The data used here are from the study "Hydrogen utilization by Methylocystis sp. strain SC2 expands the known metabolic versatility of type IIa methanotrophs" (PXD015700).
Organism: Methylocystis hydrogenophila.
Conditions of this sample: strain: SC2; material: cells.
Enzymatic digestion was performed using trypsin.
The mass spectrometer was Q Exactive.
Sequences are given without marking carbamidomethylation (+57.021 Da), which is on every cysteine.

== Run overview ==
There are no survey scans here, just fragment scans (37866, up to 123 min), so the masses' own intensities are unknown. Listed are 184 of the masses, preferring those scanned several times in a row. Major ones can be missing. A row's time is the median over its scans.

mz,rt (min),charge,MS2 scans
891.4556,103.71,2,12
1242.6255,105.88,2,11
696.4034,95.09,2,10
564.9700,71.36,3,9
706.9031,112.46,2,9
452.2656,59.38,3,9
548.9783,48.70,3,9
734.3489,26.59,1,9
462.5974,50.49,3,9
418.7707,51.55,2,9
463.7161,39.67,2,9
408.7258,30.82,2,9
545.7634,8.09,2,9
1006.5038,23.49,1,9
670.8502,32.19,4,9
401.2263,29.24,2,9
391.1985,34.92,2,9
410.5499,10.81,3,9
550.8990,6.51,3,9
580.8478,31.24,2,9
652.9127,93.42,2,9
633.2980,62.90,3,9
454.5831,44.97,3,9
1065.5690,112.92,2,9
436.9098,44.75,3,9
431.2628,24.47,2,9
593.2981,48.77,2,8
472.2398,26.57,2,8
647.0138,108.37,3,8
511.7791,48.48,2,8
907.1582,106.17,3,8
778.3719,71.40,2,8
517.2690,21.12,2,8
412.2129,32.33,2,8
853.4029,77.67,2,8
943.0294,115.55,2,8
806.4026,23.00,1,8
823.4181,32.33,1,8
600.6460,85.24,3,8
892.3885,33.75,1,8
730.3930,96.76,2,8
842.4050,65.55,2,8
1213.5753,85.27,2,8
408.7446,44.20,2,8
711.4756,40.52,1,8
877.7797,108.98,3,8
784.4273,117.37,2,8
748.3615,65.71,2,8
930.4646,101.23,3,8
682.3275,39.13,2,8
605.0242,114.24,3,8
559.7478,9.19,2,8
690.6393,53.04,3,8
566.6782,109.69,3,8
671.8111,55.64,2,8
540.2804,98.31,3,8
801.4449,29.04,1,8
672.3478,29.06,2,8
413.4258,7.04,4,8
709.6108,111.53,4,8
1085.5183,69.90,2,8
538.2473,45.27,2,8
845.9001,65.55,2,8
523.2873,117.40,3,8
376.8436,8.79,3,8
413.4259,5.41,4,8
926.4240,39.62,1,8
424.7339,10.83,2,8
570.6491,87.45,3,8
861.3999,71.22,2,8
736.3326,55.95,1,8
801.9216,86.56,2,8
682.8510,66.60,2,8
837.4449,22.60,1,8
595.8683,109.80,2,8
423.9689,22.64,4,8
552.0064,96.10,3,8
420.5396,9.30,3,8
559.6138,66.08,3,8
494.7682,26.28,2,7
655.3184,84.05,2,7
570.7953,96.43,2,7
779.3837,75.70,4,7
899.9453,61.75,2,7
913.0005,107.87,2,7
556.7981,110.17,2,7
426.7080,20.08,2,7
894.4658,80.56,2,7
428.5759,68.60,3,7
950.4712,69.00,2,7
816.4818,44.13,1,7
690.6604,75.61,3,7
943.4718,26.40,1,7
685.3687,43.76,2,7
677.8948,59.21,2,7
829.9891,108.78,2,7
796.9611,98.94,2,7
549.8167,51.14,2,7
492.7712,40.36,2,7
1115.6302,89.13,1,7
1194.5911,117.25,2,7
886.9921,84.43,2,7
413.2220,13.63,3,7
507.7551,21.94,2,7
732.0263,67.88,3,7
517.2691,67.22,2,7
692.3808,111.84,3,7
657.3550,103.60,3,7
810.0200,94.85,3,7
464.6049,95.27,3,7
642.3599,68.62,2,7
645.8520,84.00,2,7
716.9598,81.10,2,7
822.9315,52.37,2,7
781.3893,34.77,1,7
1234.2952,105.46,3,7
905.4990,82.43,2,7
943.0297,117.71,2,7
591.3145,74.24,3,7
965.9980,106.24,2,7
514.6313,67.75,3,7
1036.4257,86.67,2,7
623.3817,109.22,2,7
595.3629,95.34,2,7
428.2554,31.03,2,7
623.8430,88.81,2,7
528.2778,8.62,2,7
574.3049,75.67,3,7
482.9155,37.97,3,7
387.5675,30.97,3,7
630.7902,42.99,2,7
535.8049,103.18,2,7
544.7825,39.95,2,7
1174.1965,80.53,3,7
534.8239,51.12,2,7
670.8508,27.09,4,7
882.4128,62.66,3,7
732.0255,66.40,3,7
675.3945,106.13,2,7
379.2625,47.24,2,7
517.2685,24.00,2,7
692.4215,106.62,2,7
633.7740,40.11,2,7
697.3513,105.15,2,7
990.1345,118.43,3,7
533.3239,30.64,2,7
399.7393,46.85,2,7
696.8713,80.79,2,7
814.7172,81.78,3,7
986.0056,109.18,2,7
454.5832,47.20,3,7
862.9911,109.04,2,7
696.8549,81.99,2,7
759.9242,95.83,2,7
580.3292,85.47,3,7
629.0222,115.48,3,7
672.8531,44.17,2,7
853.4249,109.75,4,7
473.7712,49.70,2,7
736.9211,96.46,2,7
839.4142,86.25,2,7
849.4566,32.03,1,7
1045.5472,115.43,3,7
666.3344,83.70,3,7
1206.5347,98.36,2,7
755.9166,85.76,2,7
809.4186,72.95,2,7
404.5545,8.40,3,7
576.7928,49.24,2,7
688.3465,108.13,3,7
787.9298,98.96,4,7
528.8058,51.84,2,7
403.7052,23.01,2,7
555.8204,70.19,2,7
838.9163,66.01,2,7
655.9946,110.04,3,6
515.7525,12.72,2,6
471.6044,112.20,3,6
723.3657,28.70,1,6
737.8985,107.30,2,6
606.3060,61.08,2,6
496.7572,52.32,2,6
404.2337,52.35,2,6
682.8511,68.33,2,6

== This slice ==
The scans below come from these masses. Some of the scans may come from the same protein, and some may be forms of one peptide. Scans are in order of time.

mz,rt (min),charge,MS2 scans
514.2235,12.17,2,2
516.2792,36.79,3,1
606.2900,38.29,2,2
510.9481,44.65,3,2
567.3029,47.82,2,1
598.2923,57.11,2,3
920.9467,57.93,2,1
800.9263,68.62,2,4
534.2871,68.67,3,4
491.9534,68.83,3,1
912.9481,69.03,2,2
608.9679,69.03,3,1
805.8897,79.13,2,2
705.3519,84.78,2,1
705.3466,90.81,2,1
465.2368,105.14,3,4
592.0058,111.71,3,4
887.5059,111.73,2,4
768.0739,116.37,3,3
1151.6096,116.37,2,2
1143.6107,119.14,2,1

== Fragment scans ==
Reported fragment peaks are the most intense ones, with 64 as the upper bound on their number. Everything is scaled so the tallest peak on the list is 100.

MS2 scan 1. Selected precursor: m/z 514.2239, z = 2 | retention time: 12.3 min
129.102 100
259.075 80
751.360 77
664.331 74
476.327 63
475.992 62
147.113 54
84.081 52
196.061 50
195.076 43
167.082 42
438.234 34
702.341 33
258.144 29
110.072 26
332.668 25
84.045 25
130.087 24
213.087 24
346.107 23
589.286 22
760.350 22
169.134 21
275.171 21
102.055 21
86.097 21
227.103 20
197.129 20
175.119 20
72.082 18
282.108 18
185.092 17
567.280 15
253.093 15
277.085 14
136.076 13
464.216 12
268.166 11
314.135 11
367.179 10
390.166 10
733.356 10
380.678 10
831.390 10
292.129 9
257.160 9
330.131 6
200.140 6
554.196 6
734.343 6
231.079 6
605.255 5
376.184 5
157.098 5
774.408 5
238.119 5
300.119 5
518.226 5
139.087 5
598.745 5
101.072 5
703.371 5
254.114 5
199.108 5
Leading candidate: EM[Oxidation]SPEYQK, 0.99
Matched peaks: 84.05 -> immonium E-H2O | 84.08 -> immonium K-NH3 | 101.07 -> immonium Q | 102.06 -> a1 | 129.10 -> y1-H2O | 130.09 -> y1-NH3 | 136.08 -> immonium Y | 147.11 -> y1 | 213.09 -> b2-CH4SO | 257.16 -> y2-H2O | 258.14 -> y2-NH3 | 259.08 -> b2-H2O | 275.17 -> y2 | 277.09 -> b2 | 300.12 -> b3-CH4SO | 314.14 -> internal SPE | 332.67 -> y5++ | 346.11 -> b3-H2O | 367.18 -> y6-H2O++ | 376.18 -> y6++ | 390.17 -> internal PEY | 438.23 -> y3 | 518.23 -> internal PEYQ | 567.28 -> y4 | 664.33 -> y5 | 733.36 -> y6-H2O | 751.36 -> y6

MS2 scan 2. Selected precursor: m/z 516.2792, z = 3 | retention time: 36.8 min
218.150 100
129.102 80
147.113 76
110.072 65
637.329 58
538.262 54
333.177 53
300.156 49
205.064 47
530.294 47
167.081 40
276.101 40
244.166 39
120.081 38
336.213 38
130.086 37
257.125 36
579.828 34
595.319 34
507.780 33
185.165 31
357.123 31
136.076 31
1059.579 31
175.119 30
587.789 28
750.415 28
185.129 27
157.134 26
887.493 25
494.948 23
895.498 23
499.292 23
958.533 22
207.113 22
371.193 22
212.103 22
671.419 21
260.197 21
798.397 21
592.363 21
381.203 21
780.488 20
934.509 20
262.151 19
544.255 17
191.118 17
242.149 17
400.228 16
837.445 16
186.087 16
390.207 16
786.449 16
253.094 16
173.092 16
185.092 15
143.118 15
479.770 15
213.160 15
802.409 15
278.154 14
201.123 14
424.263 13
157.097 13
Leading candidate: M[Oxidation]GAIVTATDVRPATK, 0.98
Matched peaks: 129.10 -> y1-H2O | 130.09 -> y1-NH3 | 147.11 -> y1 | 205.06 -> b2 | 212.10 -> b3-CH4SO | 242.15 -> internal GAI | 276.10 -> b3 | 336.21 -> y6++ | 479.77 -> y9++ | 494.95 -> parent-CH4SO+++ | 530.29 -> y10++ | 579.83 -> y11++ | 671.42 -> y6 | 786.45 -> y7 | 887.49 -> y8 | 958.53 -> y9 | 1059.58 -> y10

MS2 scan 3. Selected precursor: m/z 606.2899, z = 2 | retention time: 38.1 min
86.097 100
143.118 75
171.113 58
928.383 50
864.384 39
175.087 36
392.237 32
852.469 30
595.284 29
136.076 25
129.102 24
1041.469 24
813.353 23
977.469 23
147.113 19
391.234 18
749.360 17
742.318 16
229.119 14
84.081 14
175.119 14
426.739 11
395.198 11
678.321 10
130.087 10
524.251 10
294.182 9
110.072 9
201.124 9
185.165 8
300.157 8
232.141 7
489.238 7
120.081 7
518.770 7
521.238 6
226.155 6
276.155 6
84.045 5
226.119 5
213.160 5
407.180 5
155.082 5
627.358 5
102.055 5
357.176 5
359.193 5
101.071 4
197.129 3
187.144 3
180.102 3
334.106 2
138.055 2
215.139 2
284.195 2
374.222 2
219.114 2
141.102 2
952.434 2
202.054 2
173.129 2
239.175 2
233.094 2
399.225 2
Leading candidate: AVIDAM[Oxidation]AEYGR, 0.99
Matched peaks: 84.05 -> immonium E-H2O | 86.10 -> immonium L/I | 102.06 -> immonium E | 136.08 -> immonium Y | 143.12 -> a2 | 171.11 -> b2 | 175.12 -> y1 | 185.17 -> internal VI-CO | 201.12 -> internal ID-CO | 213.16 -> internal VI | 229.12 -> internal ID | 232.14 -> y2 | 284.20 -> b3 | 300.16 -> internal IDA | 334.11 -> internal DAM[Oxidation] | 399.23 -> b4 | 407.18 -> y7++ | 489.24 -> y9-CH4SO++ | 521.24 -> y9++ | 524.25 -> y4 | 595.28 -> y5 | 678.32 -> y6-CH4SO | 742.32 -> y6 | 749.36 -> y7-CH4SO | 813.35 -> y7 | 864.38 -> y8-CH4SO | 928.38 -> y8 | 977.47 -> y9-CH4SO | 1041.47 -> y9

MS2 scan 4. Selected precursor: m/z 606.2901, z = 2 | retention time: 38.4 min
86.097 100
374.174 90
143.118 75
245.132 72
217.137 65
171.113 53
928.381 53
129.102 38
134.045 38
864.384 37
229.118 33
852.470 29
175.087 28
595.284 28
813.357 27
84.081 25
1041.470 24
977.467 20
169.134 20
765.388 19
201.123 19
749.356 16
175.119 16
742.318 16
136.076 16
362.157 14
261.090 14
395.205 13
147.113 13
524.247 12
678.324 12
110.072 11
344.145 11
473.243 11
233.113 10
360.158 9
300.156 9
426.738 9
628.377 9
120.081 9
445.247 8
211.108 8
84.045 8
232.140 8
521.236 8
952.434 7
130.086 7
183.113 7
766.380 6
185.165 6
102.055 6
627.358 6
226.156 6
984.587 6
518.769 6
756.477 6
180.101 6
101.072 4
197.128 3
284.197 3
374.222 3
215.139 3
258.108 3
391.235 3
The same precursor as scan 3 and at about the same time. The peaks in common include that scan's y2, y4, y5, y6, y7, y8, y9 and y9++.
Leading candidate: AVIDAM[Oxidation]AEYGR, 0.99
Matched peaks: 84.05 -> immonium E-H2O | 86.10 -> immonium L/I | 102.06 -> immonium E | 136.08 -> immonium Y | 143.12 -> a2 | 171.11 -> b2 | 175.12 -> y1 | 232.14 -> y2 | 284.20 -> b3 | 300.16 -> internal IDA | 395.21 -> y3 | 521.24 -> y9++ | 524.25 -> y4 | 595.28 -> y5 | 678.32 -> y6-CH4SO | 742.32 -> y6 | 749.36 -> y7-CH4SO | 813.36 -> y7 | 864.38 -> y8-CH4SO | 928.38 -> y8 | 977.47 -> y9-CH4SO | 1041.47 -> y9

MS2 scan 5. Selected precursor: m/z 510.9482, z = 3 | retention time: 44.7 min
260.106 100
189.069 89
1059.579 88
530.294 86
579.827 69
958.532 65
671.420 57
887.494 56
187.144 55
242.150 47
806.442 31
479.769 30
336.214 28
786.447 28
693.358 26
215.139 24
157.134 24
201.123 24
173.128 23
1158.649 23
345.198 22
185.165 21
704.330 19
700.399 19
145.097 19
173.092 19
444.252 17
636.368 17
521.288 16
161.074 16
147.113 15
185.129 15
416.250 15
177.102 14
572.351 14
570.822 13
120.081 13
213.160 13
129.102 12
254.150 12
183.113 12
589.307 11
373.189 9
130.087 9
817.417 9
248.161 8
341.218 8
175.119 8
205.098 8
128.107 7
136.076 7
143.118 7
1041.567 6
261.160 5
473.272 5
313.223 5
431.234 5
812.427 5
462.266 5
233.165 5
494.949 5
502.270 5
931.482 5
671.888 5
Against scan 2, the neutral mass is about 15.99 Da lighter. The peaks in common include that scan's y6++, y7, y8, y9, y9++, y10, y10++ and y11++. Moved by the same mass: that scan's b2 to 189.07, b3 to 260.11.
Leading candidate: MGAIVTATDVRPATK, 0.99
Matched peaks: 129.10 -> y1-H2O | 130.09 -> y1-NH3 | 145.10 -> internal TA-CO | 147.11 -> y1 | 157.13 -> internal AI-CO | 161.07 -> a2 | 173.09 -> internal TA | 173.13 -> internal VT-CO | 183.11 -> internal VT-H2O | 185.13 -> internal AI | 185.17 -> internal IV-CO | 189.07 -> b2 | 201.12 -> internal VT | 213.16 -> internal IV | 242.15 -> internal GAI | 248.16 -> y2 | 260.11 -> b3 | 336.21 -> y6++ | 341.22 -> internal GAIV | 345.20 -> a4 | 373.19 -> b4 | 416.25 -> y4 | 444.25 -> y8++ | 479.77 -> y9++ | 521.29 -> y10-H2O++ | 530.29 -> y10++ | 570.82 -> y11-H2O++ | 572.35 -> y5 | 579.83 -> y11++ | 636.37 -> y12++ | 671.42 -> y6 | 671.89 -> y13++ | 700.40 -> y14++ | 786.45 -> y7 | 887.49 -> y8 | 958.53 -> y9 | 1041.57 -> y10-H2O | 1059.58 -> y10 | 1158.65 -> y11

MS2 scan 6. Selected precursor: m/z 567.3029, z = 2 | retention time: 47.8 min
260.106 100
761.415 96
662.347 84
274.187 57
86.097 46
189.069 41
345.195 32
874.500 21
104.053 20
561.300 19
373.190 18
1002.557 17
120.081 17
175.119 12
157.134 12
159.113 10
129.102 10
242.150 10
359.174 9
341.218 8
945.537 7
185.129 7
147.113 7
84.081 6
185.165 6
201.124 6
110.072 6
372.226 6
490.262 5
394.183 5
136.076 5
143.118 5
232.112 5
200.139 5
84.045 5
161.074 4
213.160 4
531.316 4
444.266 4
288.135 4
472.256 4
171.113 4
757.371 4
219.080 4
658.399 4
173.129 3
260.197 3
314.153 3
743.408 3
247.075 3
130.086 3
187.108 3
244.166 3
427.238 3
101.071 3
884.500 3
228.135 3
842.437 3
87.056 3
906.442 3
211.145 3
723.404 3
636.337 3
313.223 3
Compared with scan 5, the neutral mass is about 397.23 Da lighter. Shared peaks include scan 5's b2, b3 and b4. Shifted by that mass: that scan's y5 to 175.12 (y1 here), y6 to 274.19 (y2 here), y8 to 490.26 (y4 here), y9 to 561.30 (y5 here), y10 to 662.35 (y6 here).
Leading candidate: MGAIVTATDVR, 0.99
Matched peaks: 86.10 -> immonium L/I | 104.05 -> immonium M | 157.13 -> internal AI-CO | 161.07 -> a2 | 173.13 -> internal VT-CO | 175.12 -> y1 | 185.13 -> internal AI | 185.17 -> internal IV-CO | 189.07 -> b2 | 201.12 -> internal VT | 213.16 -> internal IV | 232.11 -> a3 | 242.15 -> internal GAI | 260.11 -> b3 | 274.19 -> y2 | 341.22 -> internal GAIV | 345.20 -> a4 | 373.19 -> b4 | 444.27 -> a5 | 472.26 -> b5 | 490.26 -> y4 | 561.30 -> y5 | 662.35 -> y6 | 743.41 -> y7-H2O | 761.42 -> y7 | 874.50 -> y8 | 945.54 -> y9 | 1002.56 -> y10

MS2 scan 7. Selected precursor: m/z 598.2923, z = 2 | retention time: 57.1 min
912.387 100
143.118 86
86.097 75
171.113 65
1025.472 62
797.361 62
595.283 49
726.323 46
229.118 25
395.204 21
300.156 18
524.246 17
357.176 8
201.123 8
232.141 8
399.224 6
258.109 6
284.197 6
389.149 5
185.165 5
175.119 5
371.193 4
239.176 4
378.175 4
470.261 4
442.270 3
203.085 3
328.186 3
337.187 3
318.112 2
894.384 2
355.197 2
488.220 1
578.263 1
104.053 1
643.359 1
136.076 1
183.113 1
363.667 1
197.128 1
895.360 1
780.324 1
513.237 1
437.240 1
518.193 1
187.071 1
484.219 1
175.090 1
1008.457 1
Compared with scan 3, this peptide measures about 16.00 Da lighter. Recurring here: scan 3's b2, b3, b4, y1, y2, y4 and y5. Shifted by that mass, divided by the ion's charge: scan 3's y6 to 726.32, y7 to 797.36, y8 to 912.39, y9 to 1025.47, y9++ to 513.24.
Leading candidate: AVIDAMAEYGR, 0.99
Matched peaks: 86.10 -> immonium L/I | 104.05 -> immonium M | 136.08 -> immonium Y | 143.12 -> a2 | 171.11 -> b2 | 175.09 -> internal AM-CO | 175.12 -> y1 | 187.07 -> internal DA | 201.12 -> internal ID-CO | 203.09 -> internal AM | 229.12 -> internal ID | 232.14 -> y2 | 284.20 -> b3 | 300.16 -> internal IDA | 318.11 -> internal DAM | 328.19 -> internal VID | 363.67 -> y6++ | 378.18 -> y3-NH3 | 389.15 -> internal DAMA | 395.20 -> y3 | 399.22 -> b4 | 470.26 -> b5 | 513.24 -> y9++ | 524.25 -> y4 | 595.28 -> y5 | 726.32 -> y6 | 797.36 -> y7 | 894.38 -> y8-H2O | 895.36 -> y8-NH3 | 912.39 -> y8 | 1025.47 -> y9

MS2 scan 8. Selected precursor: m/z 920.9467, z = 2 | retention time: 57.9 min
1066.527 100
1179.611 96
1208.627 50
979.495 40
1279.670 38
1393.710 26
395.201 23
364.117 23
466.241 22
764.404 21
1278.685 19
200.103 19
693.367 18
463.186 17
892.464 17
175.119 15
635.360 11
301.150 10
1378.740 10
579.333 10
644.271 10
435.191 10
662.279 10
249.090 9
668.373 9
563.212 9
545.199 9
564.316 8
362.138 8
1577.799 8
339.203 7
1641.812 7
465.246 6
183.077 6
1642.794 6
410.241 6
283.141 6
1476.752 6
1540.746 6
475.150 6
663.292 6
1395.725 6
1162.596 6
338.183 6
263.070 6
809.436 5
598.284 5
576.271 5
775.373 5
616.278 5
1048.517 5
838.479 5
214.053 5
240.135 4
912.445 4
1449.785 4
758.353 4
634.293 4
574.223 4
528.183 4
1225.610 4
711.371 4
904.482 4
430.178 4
Leading candidate: AQTM[Oxidation]DVLSSQANLAGYR, 0.99
Matched peaks: 175.12 -> y1 | 183.08 -> b2-NH3 | 200.10 -> b2 | 249.09 -> internal TM[Oxidation] | 263.07 -> internal M[Oxidation]D | 283.14 -> b3-H2O | 301.15 -> b3 | 338.18 -> y2 | 362.14 -> internal M[Oxidation]DV | 364.12 -> internal TM[Oxidation]D | 395.20 -> y3 | 430.18 -> b4-H2O | 463.19 -> internal TM[Oxidation]DV | 466.24 -> y4 | 545.20 -> b5-H2O | 563.21 -> b5 | 579.33 -> y5 | 598.28 -> b6-CH4SO | 644.27 -> b6-H2O | 662.28 -> b6 | 693.37 -> y6 | 711.37 -> b7-CH4SO | 764.40 -> y7 | 775.37 -> b7 | 892.46 -> y8 | 912.45 -> parent-NH3++ | 979.50 -> y9 | 1048.52 -> y10-H2O | 1066.53 -> y10 | 1162.60 -> y11-NH3 | 1179.61 -> y11 | 1278.69 -> y12 | 1393.71 -> y13 | 1476.75 -> y14-CH4SO | 1540.75 -> y14 | 1577.80 -> y15-CH4SO

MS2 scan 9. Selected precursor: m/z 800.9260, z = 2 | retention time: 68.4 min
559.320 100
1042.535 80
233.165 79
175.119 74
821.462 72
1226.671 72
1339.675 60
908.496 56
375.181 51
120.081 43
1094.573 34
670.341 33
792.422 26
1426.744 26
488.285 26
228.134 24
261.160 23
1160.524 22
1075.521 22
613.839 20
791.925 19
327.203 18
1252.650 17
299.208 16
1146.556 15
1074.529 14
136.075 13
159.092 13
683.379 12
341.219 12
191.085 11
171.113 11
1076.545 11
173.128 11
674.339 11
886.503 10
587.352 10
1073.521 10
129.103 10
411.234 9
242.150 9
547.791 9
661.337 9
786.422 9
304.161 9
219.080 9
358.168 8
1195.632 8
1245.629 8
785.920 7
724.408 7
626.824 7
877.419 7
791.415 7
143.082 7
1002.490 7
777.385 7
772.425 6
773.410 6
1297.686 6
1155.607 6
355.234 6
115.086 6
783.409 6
Leading candidate: unknown

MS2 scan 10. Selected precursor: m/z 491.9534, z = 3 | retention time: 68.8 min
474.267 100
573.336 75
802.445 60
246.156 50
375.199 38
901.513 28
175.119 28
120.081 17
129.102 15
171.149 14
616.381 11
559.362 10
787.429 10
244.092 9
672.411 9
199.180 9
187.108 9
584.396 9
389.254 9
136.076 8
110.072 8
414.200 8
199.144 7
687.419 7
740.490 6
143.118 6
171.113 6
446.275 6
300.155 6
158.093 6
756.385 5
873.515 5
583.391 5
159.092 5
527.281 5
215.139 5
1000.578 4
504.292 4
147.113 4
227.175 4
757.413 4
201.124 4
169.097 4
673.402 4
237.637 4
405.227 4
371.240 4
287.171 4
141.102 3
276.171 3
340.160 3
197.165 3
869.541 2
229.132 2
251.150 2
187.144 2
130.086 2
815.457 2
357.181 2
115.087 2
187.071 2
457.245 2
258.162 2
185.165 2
Leading candidate: KFIGLGADVVVEAR, 0.99
Matched peaks: 120.08 -> immonium F | 143.12 -> internal IG-CO | 158.09 -> y1-NH3 | 171.11 -> internal IG | 171.15 -> internal VV-CO | 175.12 -> y1 | 187.07 -> internal AD | 199.14 -> internal VV | 229.13 -> y2-NH3 | 237.64 -> y4++ | 244.09 -> internal GAD | 246.16 -> y2 | 258.16 -> b2-H2O | 276.17 -> b2 | 287.17 -> y5++ | 300.16 -> internal VEA | 371.24 -> b3-H2O | 375.20 -> y3 | 389.25 -> b3 | 446.28 -> b4 | 457.25 -> y4-NH3 | 474.27 -> y4 | 559.36 -> b5 | 573.34 -> y5 | 616.38 -> b6 | 687.42 -> b7 | 787.43 -> y7 | 802.45 -> b8 | 873.52 -> a9 | 901.51 -> b9 | 1000.58 -> b10

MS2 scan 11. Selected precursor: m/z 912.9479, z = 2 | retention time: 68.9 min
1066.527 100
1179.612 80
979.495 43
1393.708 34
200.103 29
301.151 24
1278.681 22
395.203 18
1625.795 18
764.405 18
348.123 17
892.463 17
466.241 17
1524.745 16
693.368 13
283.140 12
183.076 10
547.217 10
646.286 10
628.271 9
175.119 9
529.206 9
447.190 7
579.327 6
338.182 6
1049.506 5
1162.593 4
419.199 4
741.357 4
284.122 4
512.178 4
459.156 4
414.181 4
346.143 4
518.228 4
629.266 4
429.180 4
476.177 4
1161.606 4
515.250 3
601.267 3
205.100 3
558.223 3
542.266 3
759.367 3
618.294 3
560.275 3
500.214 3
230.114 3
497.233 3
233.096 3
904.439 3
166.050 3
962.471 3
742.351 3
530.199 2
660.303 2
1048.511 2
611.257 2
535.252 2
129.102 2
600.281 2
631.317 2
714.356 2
Against scan 8, this peptide measures about 16.00 Da lighter. Recurring here: scan 8's y6, y7, y8, y9, y10, y11, y12 and y13. Shifted by that mass: scan 8's b5 to 547.22, b6 to 646.29, b7 to 759.37, y14 to 1524.75.
Leading candidate: AQTMDVLSSQANLAGYR, 0.99
Matched peaks: 175.12 -> y1 | 183.08 -> b2-NH3 | 200.10 -> b2 | 205.10 -> internal TM-CO | 230.11 -> internal QT | 233.10 -> internal TM | 283.14 -> b3-H2O | 284.12 -> b3-NH3 | 301.15 -> b3 | 338.18 -> y2 | 346.14 -> internal MDV | 348.12 -> internal TMD | 395.20 -> y3 | 414.18 -> b4-H2O | 447.19 -> internal TMDV | 466.24 -> y4 | 476.18 -> internal QTMD | 529.21 -> b5-H2O | 547.22 -> b5 | 579.33 -> y5 | 618.29 -> a6 | 628.27 -> b6-H2O | 629.27 -> b6-NH3 | 646.29 -> b6 | 693.37 -> y6 | 741.36 -> b7-H2O | 742.35 -> b7-NH3 | 759.37 -> b7 | 764.41 -> y7 | 892.46 -> y8 | 904.44 -> parent-NH3++ | 962.47 -> y9-NH3 | 979.50 -> y9 | 1048.51 -> y10-H2O | 1049.51 -> y10-NH3 | 1066.53 -> y10 | 1161.61 -> y11-H2O | 1162.59 -> y11-NH3 | 1179.61 -> y11 | 1278.68 -> y12 | 1393.71 -> y13 | 1524.75 -> y14 | 1625.80 -> y15

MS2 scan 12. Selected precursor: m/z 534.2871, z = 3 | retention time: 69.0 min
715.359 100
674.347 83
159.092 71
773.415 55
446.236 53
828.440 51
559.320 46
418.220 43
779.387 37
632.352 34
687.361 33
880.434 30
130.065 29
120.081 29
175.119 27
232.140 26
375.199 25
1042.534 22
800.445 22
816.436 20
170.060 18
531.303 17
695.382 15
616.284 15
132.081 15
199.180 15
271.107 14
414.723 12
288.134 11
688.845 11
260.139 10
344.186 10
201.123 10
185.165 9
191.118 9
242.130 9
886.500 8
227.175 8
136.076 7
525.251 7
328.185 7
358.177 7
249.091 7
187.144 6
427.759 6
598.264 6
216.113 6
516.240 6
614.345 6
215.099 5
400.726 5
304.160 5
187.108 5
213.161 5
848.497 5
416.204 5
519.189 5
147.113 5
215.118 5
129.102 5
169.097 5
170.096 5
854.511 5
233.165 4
Leading candidate: SMRPGSVIVDLAAER, 0.85
Matched peaks: 169.10 -> internal SV-H2O | 175.12 -> y1 | 185.17 -> internal VI-CO | 187.11 -> internal SV | 213.16 -> internal VI | 304.16 -> y2 | 328.19 -> internal IVD | 358.18 -> b7++ | 375.20 -> y3 | 414.72 -> b8++ | 446.24 -> y4 | 559.32 -> y5 | 616.28 -> b6 | 674.35 -> y6 | 687.36 -> a7 | 715.36 -> b7 | 773.42 -> y7 | 800.45 -> a8 | 828.44 -> b8 | 886.50 -> y8 | 1042.53 -> b10

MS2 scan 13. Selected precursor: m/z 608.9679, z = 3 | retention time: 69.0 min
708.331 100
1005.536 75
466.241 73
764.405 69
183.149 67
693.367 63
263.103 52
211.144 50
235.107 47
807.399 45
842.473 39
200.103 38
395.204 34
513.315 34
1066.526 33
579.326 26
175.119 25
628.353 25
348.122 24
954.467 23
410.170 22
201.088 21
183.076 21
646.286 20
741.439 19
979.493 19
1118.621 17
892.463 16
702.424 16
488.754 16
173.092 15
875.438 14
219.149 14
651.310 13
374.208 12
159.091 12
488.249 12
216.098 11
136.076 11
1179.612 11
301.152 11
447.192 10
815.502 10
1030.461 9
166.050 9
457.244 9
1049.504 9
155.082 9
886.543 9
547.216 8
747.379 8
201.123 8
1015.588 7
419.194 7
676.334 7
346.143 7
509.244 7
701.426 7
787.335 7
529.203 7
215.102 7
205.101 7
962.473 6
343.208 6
The same neutral mass as scan 11, in a different charge state and at about the same time. The peaks in common include scan 11's y4, y5, y6, y7, y8, y9, y10 and y11.
Leading candidate: AQTMDVLSSQANLAGYR, 0.99
Matched peaks: 136.08 -> immonium Y | 175.12 -> y1 | 183.08 -> b2-NH3 | 200.10 -> b2 | 301.15 -> b3 | 346.14 -> internal MDV | 348.12 -> internal TMD | 395.20 -> y3 | 447.19 -> internal TMDV | 466.24 -> y4 | 529.20 -> b5-H2O | 547.22 -> b5 | 579.33 -> y5 | 646.29 -> b6 | 693.37 -> y6 | 747.38 -> y7-NH3 | 764.41 -> y7 | 875.44 -> y8-NH3 | 892.46 -> y8 | 962.47 -> y9-NH3 | 979.49 -> y9 | 1049.50 -> y10-NH3 | 1066.53 -> y10 | 1179.61 -> y11
Probably co-isolated: PLYTIDGIAPR (2+), giving 211.14 -> b2 | 343.21 -> y3 | 374.21 -> b3 | 513.32 -> y5 | 842.47 -> y8 | 1005.54 -> y9 | 1118.62 -> y10

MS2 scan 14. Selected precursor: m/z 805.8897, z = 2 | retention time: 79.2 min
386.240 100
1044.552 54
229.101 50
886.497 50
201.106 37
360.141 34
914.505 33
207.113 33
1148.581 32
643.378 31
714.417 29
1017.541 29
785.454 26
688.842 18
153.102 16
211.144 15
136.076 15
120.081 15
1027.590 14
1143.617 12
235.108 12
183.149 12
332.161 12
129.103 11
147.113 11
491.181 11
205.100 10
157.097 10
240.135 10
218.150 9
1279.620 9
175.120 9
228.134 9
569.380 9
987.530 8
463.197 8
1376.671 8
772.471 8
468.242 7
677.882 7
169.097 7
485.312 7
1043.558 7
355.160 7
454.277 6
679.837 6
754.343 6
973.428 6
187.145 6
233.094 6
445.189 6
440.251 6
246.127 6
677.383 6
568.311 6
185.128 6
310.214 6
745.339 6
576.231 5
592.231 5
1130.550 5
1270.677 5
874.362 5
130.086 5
Leading candidate: SFPMMMTAAGTVPAAK, 0.99
Matched peaks: 120.08 -> immonium F | 129.10 -> y1-H2O | 130.09 -> y1-NH3 | 147.11 -> y1 | 169.10 -> internal PA | 201.11 -> internal PM-CO | 205.10 -> internal MT-CO | 207.11 -> a2 | 218.15 -> y2 | 229.10 -> internal PM | 233.09 -> internal MT | 235.11 -> b2 | 240.14 -> internal PAA | 332.16 -> b3 | 360.14 -> internal PMM | 386.24 -> y4 | 445.19 -> b4-H2O | 463.20 -> b4 | 485.31 -> y5 | 491.18 -> internal PMMM | 576.23 -> b5-H2O | 592.23 -> internal PMMMT | 643.38 -> y7 | 679.84 -> y14-H2O++ | 688.84 -> y14++ | 714.42 -> y8 | 785.45 -> y9 | 886.50 -> y10 | 1017.54 -> y11 | 1148.58 -> y12 | 1279.62 -> y13 | 1376.67 -> y14

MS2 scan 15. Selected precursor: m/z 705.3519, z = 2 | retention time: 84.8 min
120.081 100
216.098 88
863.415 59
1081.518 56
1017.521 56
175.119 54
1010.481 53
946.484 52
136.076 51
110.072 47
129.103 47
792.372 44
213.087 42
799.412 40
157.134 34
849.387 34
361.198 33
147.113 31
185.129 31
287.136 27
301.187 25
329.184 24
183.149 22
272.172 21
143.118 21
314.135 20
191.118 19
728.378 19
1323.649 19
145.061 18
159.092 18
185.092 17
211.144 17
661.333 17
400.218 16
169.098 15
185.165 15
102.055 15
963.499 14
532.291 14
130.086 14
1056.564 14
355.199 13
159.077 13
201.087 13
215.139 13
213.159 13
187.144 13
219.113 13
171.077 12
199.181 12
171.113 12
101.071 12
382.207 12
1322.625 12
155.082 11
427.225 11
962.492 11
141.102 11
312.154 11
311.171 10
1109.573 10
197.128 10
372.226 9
Leading candidate: SGAIAFAMELM[Oxidation]PR, 0.99
Matched peaks: 102.06 -> immonium E | 120.08 -> immonium F | 145.06 -> b2 | 175.12 -> y1 | 216.10 -> b3 | 272.17 -> y2 | 301.19 -> a4 | 311.17 -> b4-H2O | 329.18 -> b4 | 372.23 -> a5 | 382.21 -> b5-H2O | 400.22 -> b5 | 532.29 -> y4 | 661.33 -> y5 | 728.38 -> y6-CH4SO | 792.37 -> y6 | 799.41 -> y7-CH4SO | 863.42 -> y7 | 946.48 -> y8-CH4SO | 1010.48 -> y8 | 1017.52 -> y9-CH4SO | 1081.52 -> y9

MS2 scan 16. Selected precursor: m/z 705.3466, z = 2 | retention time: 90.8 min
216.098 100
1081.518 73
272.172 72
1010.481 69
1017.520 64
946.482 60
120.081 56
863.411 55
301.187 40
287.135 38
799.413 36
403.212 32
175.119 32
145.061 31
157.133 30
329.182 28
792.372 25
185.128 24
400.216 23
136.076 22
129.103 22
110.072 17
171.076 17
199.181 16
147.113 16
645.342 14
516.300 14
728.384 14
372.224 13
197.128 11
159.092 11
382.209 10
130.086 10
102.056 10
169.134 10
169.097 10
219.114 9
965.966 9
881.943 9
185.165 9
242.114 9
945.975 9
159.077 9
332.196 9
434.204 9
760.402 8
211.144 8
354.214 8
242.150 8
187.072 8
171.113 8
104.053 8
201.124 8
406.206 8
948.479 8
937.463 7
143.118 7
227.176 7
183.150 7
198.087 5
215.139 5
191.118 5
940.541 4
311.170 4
Same precursor as scan 15, but 6 min later. A modification may sit on another residue here, which would move the fragments between the two sites. Shared peaks include scan 15's b4, b5, y1, y2, y6, y7, y8 and y9.
Leading candidate: SGAIAFAM[Oxidation]ELMPR, 0.99
Matched peaks: 102.06 -> immonium E | 104.05 -> immonium M | 120.08 -> immonium F | 145.06 -> b2 | 157.13 -> internal AI-CO | 175.12 -> y1 | 185.13 -> internal AI | 191.12 -> internal AF-CO | 198.09 -> b3-H2O | 216.10 -> b3 | 219.11 -> internal AF | 242.15 -> internal GAI | 272.17 -> y2 | 301.19 -> a4 | 311.17 -> b4-H2O | 329.18 -> b4 | 332.20 -> internal IAF | 372.22 -> a5 | 382.21 -> b5-H2O | 400.22 -> b5 | 403.21 -> y3 | 516.30 -> y4 | 645.34 -> y5 | 792.37 -> y6 | 799.41 -> y7-CH4SO | 863.41 -> y7 | 946.48 -> y8-CH4SO | 1010.48 -> y8 | 1017.52 -> y9-CH4SO | 1081.52 -> y9

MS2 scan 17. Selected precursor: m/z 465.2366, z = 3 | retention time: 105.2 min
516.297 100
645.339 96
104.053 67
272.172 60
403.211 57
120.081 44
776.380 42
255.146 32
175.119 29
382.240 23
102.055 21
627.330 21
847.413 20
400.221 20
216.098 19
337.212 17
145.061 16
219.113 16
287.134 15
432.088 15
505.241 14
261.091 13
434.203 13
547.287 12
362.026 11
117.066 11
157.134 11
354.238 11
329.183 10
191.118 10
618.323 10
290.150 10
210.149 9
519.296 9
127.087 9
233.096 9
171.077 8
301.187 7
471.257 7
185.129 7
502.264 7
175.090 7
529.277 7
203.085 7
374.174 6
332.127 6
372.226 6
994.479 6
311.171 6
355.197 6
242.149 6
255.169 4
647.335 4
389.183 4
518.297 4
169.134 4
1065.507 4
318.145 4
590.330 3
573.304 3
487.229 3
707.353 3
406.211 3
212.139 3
Relative to scan 16, the neutral mass is about 15.99 Da lighter. Recurring here: that scan's b3, b4, b5, y1, y2, y3, y4 and y5. Shifted by that mass: scan 16's y6 to 776.38, y7 to 847.41, y8 to 994.48.
Leading candidate: SGAIAFAMELMPR, 0.99
Matched peaks: 102.06 -> immonium E | 104.05 -> immonium M | 117.07 -> a2 | 120.08 -> immonium F | 145.06 -> b2 | 157.13 -> internal AI-CO | 175.09 -> internal AM-CO | 175.12 -> y1 | 185.13 -> internal AI | 191.12 -> internal AF-CO | 203.09 -> internal AM | 216.10 -> b3 | 219.11 -> internal AF | 233.10 -> internal ME-CO | 242.15 -> internal GAI | 255.15 -> y2-NH3 | 261.09 -> internal ME | 272.17 -> y2 | 290.15 -> internal AFA | 301.19 -> a4 | 311.17 -> b4-H2O | 329.18 -> b4 | 332.13 -> internal AME | 372.23 -> a5 | 374.17 -> internal MEL | 400.22 -> b5 | 403.21 -> y3 | 516.30 -> y4 | 519.30 -> a6 | 529.28 -> b6-H2O | 547.29 -> b6 | 590.33 -> a7 | 618.32 -> b7 | 627.33 -> y5-H2O | 645.34 -> y5 | 776.38 -> y6 | 847.41 -> y7 | 994.48 -> y8

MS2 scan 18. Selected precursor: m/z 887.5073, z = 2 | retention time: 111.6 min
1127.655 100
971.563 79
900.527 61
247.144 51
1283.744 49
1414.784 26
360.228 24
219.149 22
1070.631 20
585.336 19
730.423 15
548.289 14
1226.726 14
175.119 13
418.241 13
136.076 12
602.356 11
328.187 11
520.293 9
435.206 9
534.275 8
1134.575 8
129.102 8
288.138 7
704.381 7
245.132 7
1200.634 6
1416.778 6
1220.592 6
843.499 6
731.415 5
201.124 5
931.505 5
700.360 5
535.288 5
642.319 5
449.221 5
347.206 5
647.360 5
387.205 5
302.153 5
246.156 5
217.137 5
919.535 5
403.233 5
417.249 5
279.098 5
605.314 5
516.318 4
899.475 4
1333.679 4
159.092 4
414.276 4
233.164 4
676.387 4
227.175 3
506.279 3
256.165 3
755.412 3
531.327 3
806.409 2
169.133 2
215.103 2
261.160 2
Leading candidate: VFIMGVGVAGLQAIATAR, 0.99
Matched peaks: 175.12 -> y1 | 217.14 -> internal IM-CO | 219.15 -> a2 | 233.16 -> internal FI-CO | 245.13 -> internal IM | 246.16 -> y2 | 247.14 -> b2 | 256.17 -> internal VGV | 261.16 -> internal FI | 288.14 -> internal MGV | 302.15 -> internal IMG | 347.21 -> y3 | 360.23 -> b3 | 418.24 -> y4 | 449.22 -> internal FIMG | 520.29 -> a5 | 531.33 -> y5 | 548.29 -> b5 | 585.34 -> y6-NH3 | 647.36 -> b6 | 676.39 -> a7 | 704.38 -> b7 | 730.42 -> y7 | 843.50 -> y8 | 900.53 -> y9 | 931.51 -> b10 | 971.56 -> y10 | 1070.63 -> y11 | 1127.66 -> y12 | 1226.73 -> y13 | 1283.74 -> y14 | 1414.78 -> y15

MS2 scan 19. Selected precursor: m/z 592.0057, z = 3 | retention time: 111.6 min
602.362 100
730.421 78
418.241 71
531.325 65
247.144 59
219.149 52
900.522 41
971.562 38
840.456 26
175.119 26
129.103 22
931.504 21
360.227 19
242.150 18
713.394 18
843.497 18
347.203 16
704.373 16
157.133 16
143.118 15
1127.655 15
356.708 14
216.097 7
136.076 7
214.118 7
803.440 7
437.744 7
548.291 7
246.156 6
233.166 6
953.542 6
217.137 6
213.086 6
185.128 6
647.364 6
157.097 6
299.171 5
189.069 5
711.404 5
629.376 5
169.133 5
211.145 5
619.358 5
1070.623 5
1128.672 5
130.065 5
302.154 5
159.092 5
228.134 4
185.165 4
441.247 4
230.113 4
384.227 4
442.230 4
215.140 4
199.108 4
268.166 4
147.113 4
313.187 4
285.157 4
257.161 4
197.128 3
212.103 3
Same neutral mass as scan 18, at another charge and at about the same time. The peaks in common include that scan's y4, y5, y7, y8, y9, y10, y11 and y12.
Leading candidate: VFIMGVGVAGLQAIATAR, 0.99
Matched peaks: 129.10 -> internal GV-CO | 157.10 -> internal GV | 157.13 -> internal AI-CO | 175.12 -> y1 | 185.13 -> internal AI | 189.07 -> internal MG | 214.12 -> internal GVG | 219.15 -> a2 | 228.13 -> internal GVA | 242.15 -> internal LQ | 246.16 -> y2 | 247.14 -> b2 | 257.16 -> y5-H2O++ | 285.16 -> internal GVAG | 299.17 -> internal GLQ | 302.15 -> internal IMG | 313.19 -> internal LQA | 347.20 -> y3 | 356.71 -> y7-H2O++ | 360.23 -> b3 | 384.23 -> internal QAIA | 418.24 -> y4 | 531.33 -> y5 | 548.29 -> b5 | 602.36 -> y6 | 647.36 -> b6 | 704.37 -> b7 | 713.39 -> y7-NH3 | 730.42 -> y7 | 803.44 -> b8 | 843.50 -> y8 | 900.52 -> y9 | 931.50 -> b10 | 971.56 -> y10 | 1070.62 -> y11 | 1127.66 -> y12

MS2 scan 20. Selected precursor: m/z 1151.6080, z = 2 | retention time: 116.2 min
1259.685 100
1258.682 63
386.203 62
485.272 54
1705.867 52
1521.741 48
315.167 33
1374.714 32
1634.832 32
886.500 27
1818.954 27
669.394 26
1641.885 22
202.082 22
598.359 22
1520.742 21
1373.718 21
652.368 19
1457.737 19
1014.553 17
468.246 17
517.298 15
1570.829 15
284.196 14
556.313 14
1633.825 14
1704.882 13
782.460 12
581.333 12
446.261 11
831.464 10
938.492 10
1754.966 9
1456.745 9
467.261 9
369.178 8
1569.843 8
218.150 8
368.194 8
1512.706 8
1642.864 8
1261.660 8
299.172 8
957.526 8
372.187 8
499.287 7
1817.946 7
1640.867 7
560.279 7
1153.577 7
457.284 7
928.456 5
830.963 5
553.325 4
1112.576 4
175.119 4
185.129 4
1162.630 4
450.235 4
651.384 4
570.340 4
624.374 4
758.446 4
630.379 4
Leading candidate: SNLAVIAIM[Oxidation]DPFGAGAQLADLAK, 0.99
Matched peaks: 185.13 -> internal LA | 202.08 -> b2 | 218.15 -> y2 | 284.20 -> internal LAV | 299.17 -> internal NLA | 315.17 -> b3 | 368.19 -> b4-H2O | 369.18 -> b4-NH3 | 386.20 -> b4 | 446.26 -> y4 | 467.26 -> b5-H2O | 468.25 -> b5-NH3 | 485.27 -> b5 | 499.29 -> y5-H2O | 517.30 -> y5 | 581.33 -> b6-NH3 | 598.36 -> b6 | 630.38 -> y6 | 651.38 -> b7-H2O | 652.37 -> b7-NH3 | 669.39 -> b7 | 758.45 -> y7 | 886.50 -> y9 | 1014.55 -> y11 | 1258.68 -> y13 | 1373.72 -> y14 | 1374.71 -> y14 isotope | 1456.75 -> y15-CH4SO | 1520.74 -> y15 | 1633.83 -> y16 | 1640.87 -> y17-CH4SO | 1817.95 -> y18

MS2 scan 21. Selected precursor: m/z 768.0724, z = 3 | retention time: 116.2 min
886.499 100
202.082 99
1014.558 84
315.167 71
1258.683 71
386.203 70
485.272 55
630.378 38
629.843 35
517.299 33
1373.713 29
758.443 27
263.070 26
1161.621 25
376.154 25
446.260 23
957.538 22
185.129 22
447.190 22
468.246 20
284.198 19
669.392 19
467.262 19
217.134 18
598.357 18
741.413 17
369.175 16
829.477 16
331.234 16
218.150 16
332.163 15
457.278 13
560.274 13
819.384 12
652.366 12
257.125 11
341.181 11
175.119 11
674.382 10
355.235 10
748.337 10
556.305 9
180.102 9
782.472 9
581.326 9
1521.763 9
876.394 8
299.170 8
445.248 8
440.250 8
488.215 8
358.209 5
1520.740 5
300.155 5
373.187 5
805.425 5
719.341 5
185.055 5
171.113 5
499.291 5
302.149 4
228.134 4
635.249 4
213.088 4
Same neutral mass as scan 20, at another charge and at about the same time. Shared peaks include scan 20's y5, y6, y7, y9, y11, y13, y14 and y15.
Leading candidate: SNLAVIAIM[Oxidation]DPFGAGAQLADLAK, 0.99
Matched peaks: 171.11 -> internal AV | 185.06 -> b2-NH3 | 185.13 -> internal LA | 202.08 -> b2 | 213.09 -> internal DP | 218.15 -> y2 | 228.13 -> internal NL | 257.13 -> internal GAQ | 263.07 -> internal M[Oxidation]D | 284.20 -> internal LAV | 299.17 -> internal NLA | 300.16 -> internal LAD | 302.15 -> internal PFG | 315.17 -> b3 | 331.23 -> y3 | 332.16 -> internal AIM[Oxidation] | 355.24 -> internal AVIA | 358.21 -> a4 | 369.18 -> b4-NH3 | 373.19 -> internal PFGA | 376.15 -> internal IM[Oxidation]D | 386.20 -> b4 | 445.25 -> internal IAIM[Oxidation] | 446.26 -> y4 | 447.19 -> internal AIM[Oxidation]D | 457.28 -> a5 | 467.26 -> b5-H2O | 468.25 -> b5-NH3 | 485.27 -> b5 | 499.29 -> y5-H2O | 517.30 -> y5 | 598.36 -> b6 | 629.84 -> y13++ | 630.38 -> y6 | 652.37 -> b7-NH3 | 669.39 -> b7 | 741.41 -> y7-NH3 | 758.44 -> y7 | 782.47 -> b8 | 829.48 -> y8 | 886.50 -> y9 | 957.54 -> y10 | 1014.56 -> y11 | 1161.62 -> y12 | 1258.68 -> y13 | 1373.71 -> y14 | 1520.74 -> y15

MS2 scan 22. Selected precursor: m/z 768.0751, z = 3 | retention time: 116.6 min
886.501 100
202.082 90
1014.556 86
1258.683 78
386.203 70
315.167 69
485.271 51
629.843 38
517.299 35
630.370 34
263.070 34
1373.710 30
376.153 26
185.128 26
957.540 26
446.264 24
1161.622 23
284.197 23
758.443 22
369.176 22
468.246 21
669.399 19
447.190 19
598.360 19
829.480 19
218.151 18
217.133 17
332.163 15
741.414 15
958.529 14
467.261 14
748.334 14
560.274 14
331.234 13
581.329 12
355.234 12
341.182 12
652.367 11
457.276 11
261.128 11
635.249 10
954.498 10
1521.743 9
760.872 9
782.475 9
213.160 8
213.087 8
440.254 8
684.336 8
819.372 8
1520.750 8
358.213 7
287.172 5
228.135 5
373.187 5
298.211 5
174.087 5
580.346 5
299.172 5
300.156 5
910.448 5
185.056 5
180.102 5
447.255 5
The same neutral mass as scan 20, at another charge and at about the same time. Shared peaks include scan 20's y4, y5, y7, y9, y11, y13, y14 and y15.
Leading candidate: SNLAVIAIM[Oxidation]DPFGAGAQLADLAK, 0.99
Matched peaks: 174.09 -> a2 | 185.06 -> b2-NH3 | 185.13 -> internal LA | 202.08 -> b2 | 213.09 -> internal DP | 213.16 -> internal VI | 218.15 -> y2 | 228.14 -> internal NL | 261.13 -> internal IM[Oxidation] | 263.07 -> internal M[Oxidation]D | 284.20 -> internal LAV | 287.17 -> a3 | 298.21 -> internal IAI | 299.17 -> internal NLA | 300.16 -> internal LAD | 315.17 -> b3 | 331.23 -> y3 | 332.16 -> internal AIM[Oxidation] | 355.23 -> internal AVIA | 369.18 -> b4-NH3 | 373.19 -> internal PFGA | 376.15 -> internal IM[Oxidation]D | 386.20 -> b4 | 446.26 -> y4 | 447.19 -> internal AIM[Oxidation]D | 457.28 -> a5 | 467.26 -> b5-H2O | 468.25 -> b5-NH3 | 485.27 -> b5 | 517.30 -> y5 | 580.35 -> b6-H2O | 581.33 -> b6-NH3 | 598.36 -> b6 | 629.84 -> y13++ | 652.37 -> b7-NH3 | 669.40 -> b7 | 741.41 -> y7-NH3 | 758.44 -> y7 | 760.87 -> y15++ | 782.48 -> b8 | 829.48 -> y8 | 886.50 -> y9 | 957.54 -> y10 | 1014.56 -> y11 | 1161.62 -> y12 | 1258.68 -> y13 | 1373.71 -> y14 | 1520.75 -> y15 | 1521.74 -> y15 isotope

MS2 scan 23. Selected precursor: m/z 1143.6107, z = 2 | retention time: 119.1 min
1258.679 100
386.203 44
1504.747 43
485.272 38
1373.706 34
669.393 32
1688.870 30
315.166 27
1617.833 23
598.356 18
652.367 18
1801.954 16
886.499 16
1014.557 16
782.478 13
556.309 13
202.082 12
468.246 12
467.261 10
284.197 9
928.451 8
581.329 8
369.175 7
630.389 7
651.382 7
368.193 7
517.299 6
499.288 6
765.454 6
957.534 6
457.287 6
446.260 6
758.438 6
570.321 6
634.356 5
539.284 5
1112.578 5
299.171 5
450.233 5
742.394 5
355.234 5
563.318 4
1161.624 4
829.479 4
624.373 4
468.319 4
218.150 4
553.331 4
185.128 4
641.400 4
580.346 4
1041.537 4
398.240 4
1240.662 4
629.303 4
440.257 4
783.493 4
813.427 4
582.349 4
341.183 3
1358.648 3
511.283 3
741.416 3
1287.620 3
Against scan 21, the neutral mass is about 15.99 Da lighter. The peaks in common include that scan's y7, y8, y9, y10, y11, y12, y13 and y14. Moved by the same mass: that scan's y15 to 1504.75.
Leading candidate: SNLAVIAIMDPFGAGAQLADLAK, 0.99
Matched peaks: 185.13 -> internal LA | 202.08 -> b2 | 218.15 -> y2 | 284.20 -> internal LAV | 299.17 -> internal NLA | 315.17 -> b3 | 355.23 -> internal AVIA | 368.19 -> b4-H2O | 369.18 -> b4-NH3 | 386.20 -> b4 | 398.24 -> internal NLAV | 446.26 -> y4 | 467.26 -> b5-H2O | 468.25 -> b5-NH3 | 485.27 -> b5 | 499.29 -> y5-H2O | 517.30 -> y5 | 580.35 -> b6-H2O | 581.33 -> b6-NH3 | 598.36 -> b6 | 641.40 -> a7 | 651.38 -> b7-H2O | 652.37 -> b7-NH3 | 669.39 -> b7 | 741.42 -> y7-NH3 | 758.44 -> y7 | 765.45 -> b8-NH3 | 782.48 -> b8 | 829.48 -> y8 | 886.50 -> y9 | 957.53 -> y10 | 1014.56 -> y11 | 1161.62 -> y12 | 1240.66 -> y13-H2O | 1258.68 -> y13 | 1373.71 -> y14 | 1504.75 -> y15 | 1617.83 -> y16 | 1688.87 -> y17 | 1801.95 -> y18

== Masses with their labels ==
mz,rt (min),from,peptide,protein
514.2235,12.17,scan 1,EM[Oxidation]SPEYQK,proton-translocating NAD(P)(+) transhydrogenase (A0ABX6EIP5)
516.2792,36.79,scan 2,M[Oxidation]GAIVTATDVRPATK,proton-translocating NAD(P)(+) transhydrogenase (A0ABX6EIP5)
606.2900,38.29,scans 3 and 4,AVIDAM[Oxidation]AEYGR,proton-translocating NAD(P)(+) transhydrogenase (A0ABX6EIP5)
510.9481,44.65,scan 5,MGAIVTATDVRPATK,proton-translocating NAD(P)(+) transhydrogenase (A0ABX6EIP5)
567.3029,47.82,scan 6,MGAIVTATDVR,proton-translocating NAD(P)(+) transhydrogenase (A0ABX6EIP5)
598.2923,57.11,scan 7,AVIDAMAEYGR,proton-translocating NAD(P)(+) transhydrogenase (A0ABX6EIP5)
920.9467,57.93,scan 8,AQTM[Oxidation]DVLSSQANLAGYR,proton-translocating NAD(P)(+) transhydrogenase (A0ABX6EIP5)
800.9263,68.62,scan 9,unlabelled,-
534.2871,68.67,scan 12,SMRPGSVIVDLAAER,proton-translocating NAD(P)(+) transhydrogenase (A0ABX6EIP5)
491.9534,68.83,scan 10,KFIGLGADVVVEAR,proton-translocating NAD(P)(+) transhydrogenase (A0ABX6EIP5)
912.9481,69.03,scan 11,AQTMDVLSSQANLAGYR,proton-translocating NAD(P)(+) transhydrogenase (A0ABX6EIP5)
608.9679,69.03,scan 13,AQTMDVLSSQANLAGYR,proton-translocating NAD(P)(+) transhydrogenase (A0ABX6EIP5)
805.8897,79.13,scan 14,SFPMMMTAAGTVPAAK,proton-translocating NAD(P)(+) transhydrogenase (A0ABX6EIP5)
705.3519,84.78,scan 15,SGAIAFAMELM[Oxidation]PR,proton-translocating NAD(P)(+) transhydrogenase (A0ABX6EIP5)
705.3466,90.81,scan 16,SGAIAFAM[Oxidation]ELMPR,proton-translocating NAD(P)(+) transhydrogenase (A0ABX6EIP5)
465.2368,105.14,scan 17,SGAIAFAMELMPR,proton-translocating NAD(P)(+) transhydrogenase (A0ABX6EIP5)
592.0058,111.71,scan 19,VFIMGVGVAGLQAIATAR,proton-translocating NAD(P)(+) transhydrogenase (A0ABX6EIP5)
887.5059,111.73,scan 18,VFIMGVGVAGLQAIATAR,proton-translocating NAD(P)(+) transhydrogenase (A0ABX6EIP5)
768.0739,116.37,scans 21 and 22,SNLAVIAIM[Oxidation]DPFGAGAQLADLAK,proton-translocating NAD(P)(+) transhydrogenase (A0ABX6EIP5)
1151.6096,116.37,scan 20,SNLAVIAIM[Oxidation]DPFGAGAQLADLAK,proton-translocating NAD(P)(+) transhydrogenase (A0ABX6EIP5)
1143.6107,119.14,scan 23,SNLAVIAIMDPFGAGAQLADLAK,proton-translocating NAD(P)(+) transhydrogenase (A0ABX6EIP5)

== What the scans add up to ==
- Scans 1, 2, 3, 4, 5, 6, 7, 8, 10, 11, 12, 13, 14, 15, 16, 17, 18, 19, 20, 21, 22 and 23: 11 peptides of proton-translocating NAD(P)(+) transhydrogenase (F7D13_11055, A0ABX6EIP5, Methylocystis rosea). These scans cover residues 25-38, 87-122, 126-187, 189-203, 233-240 and 278-292 of its 375 residues.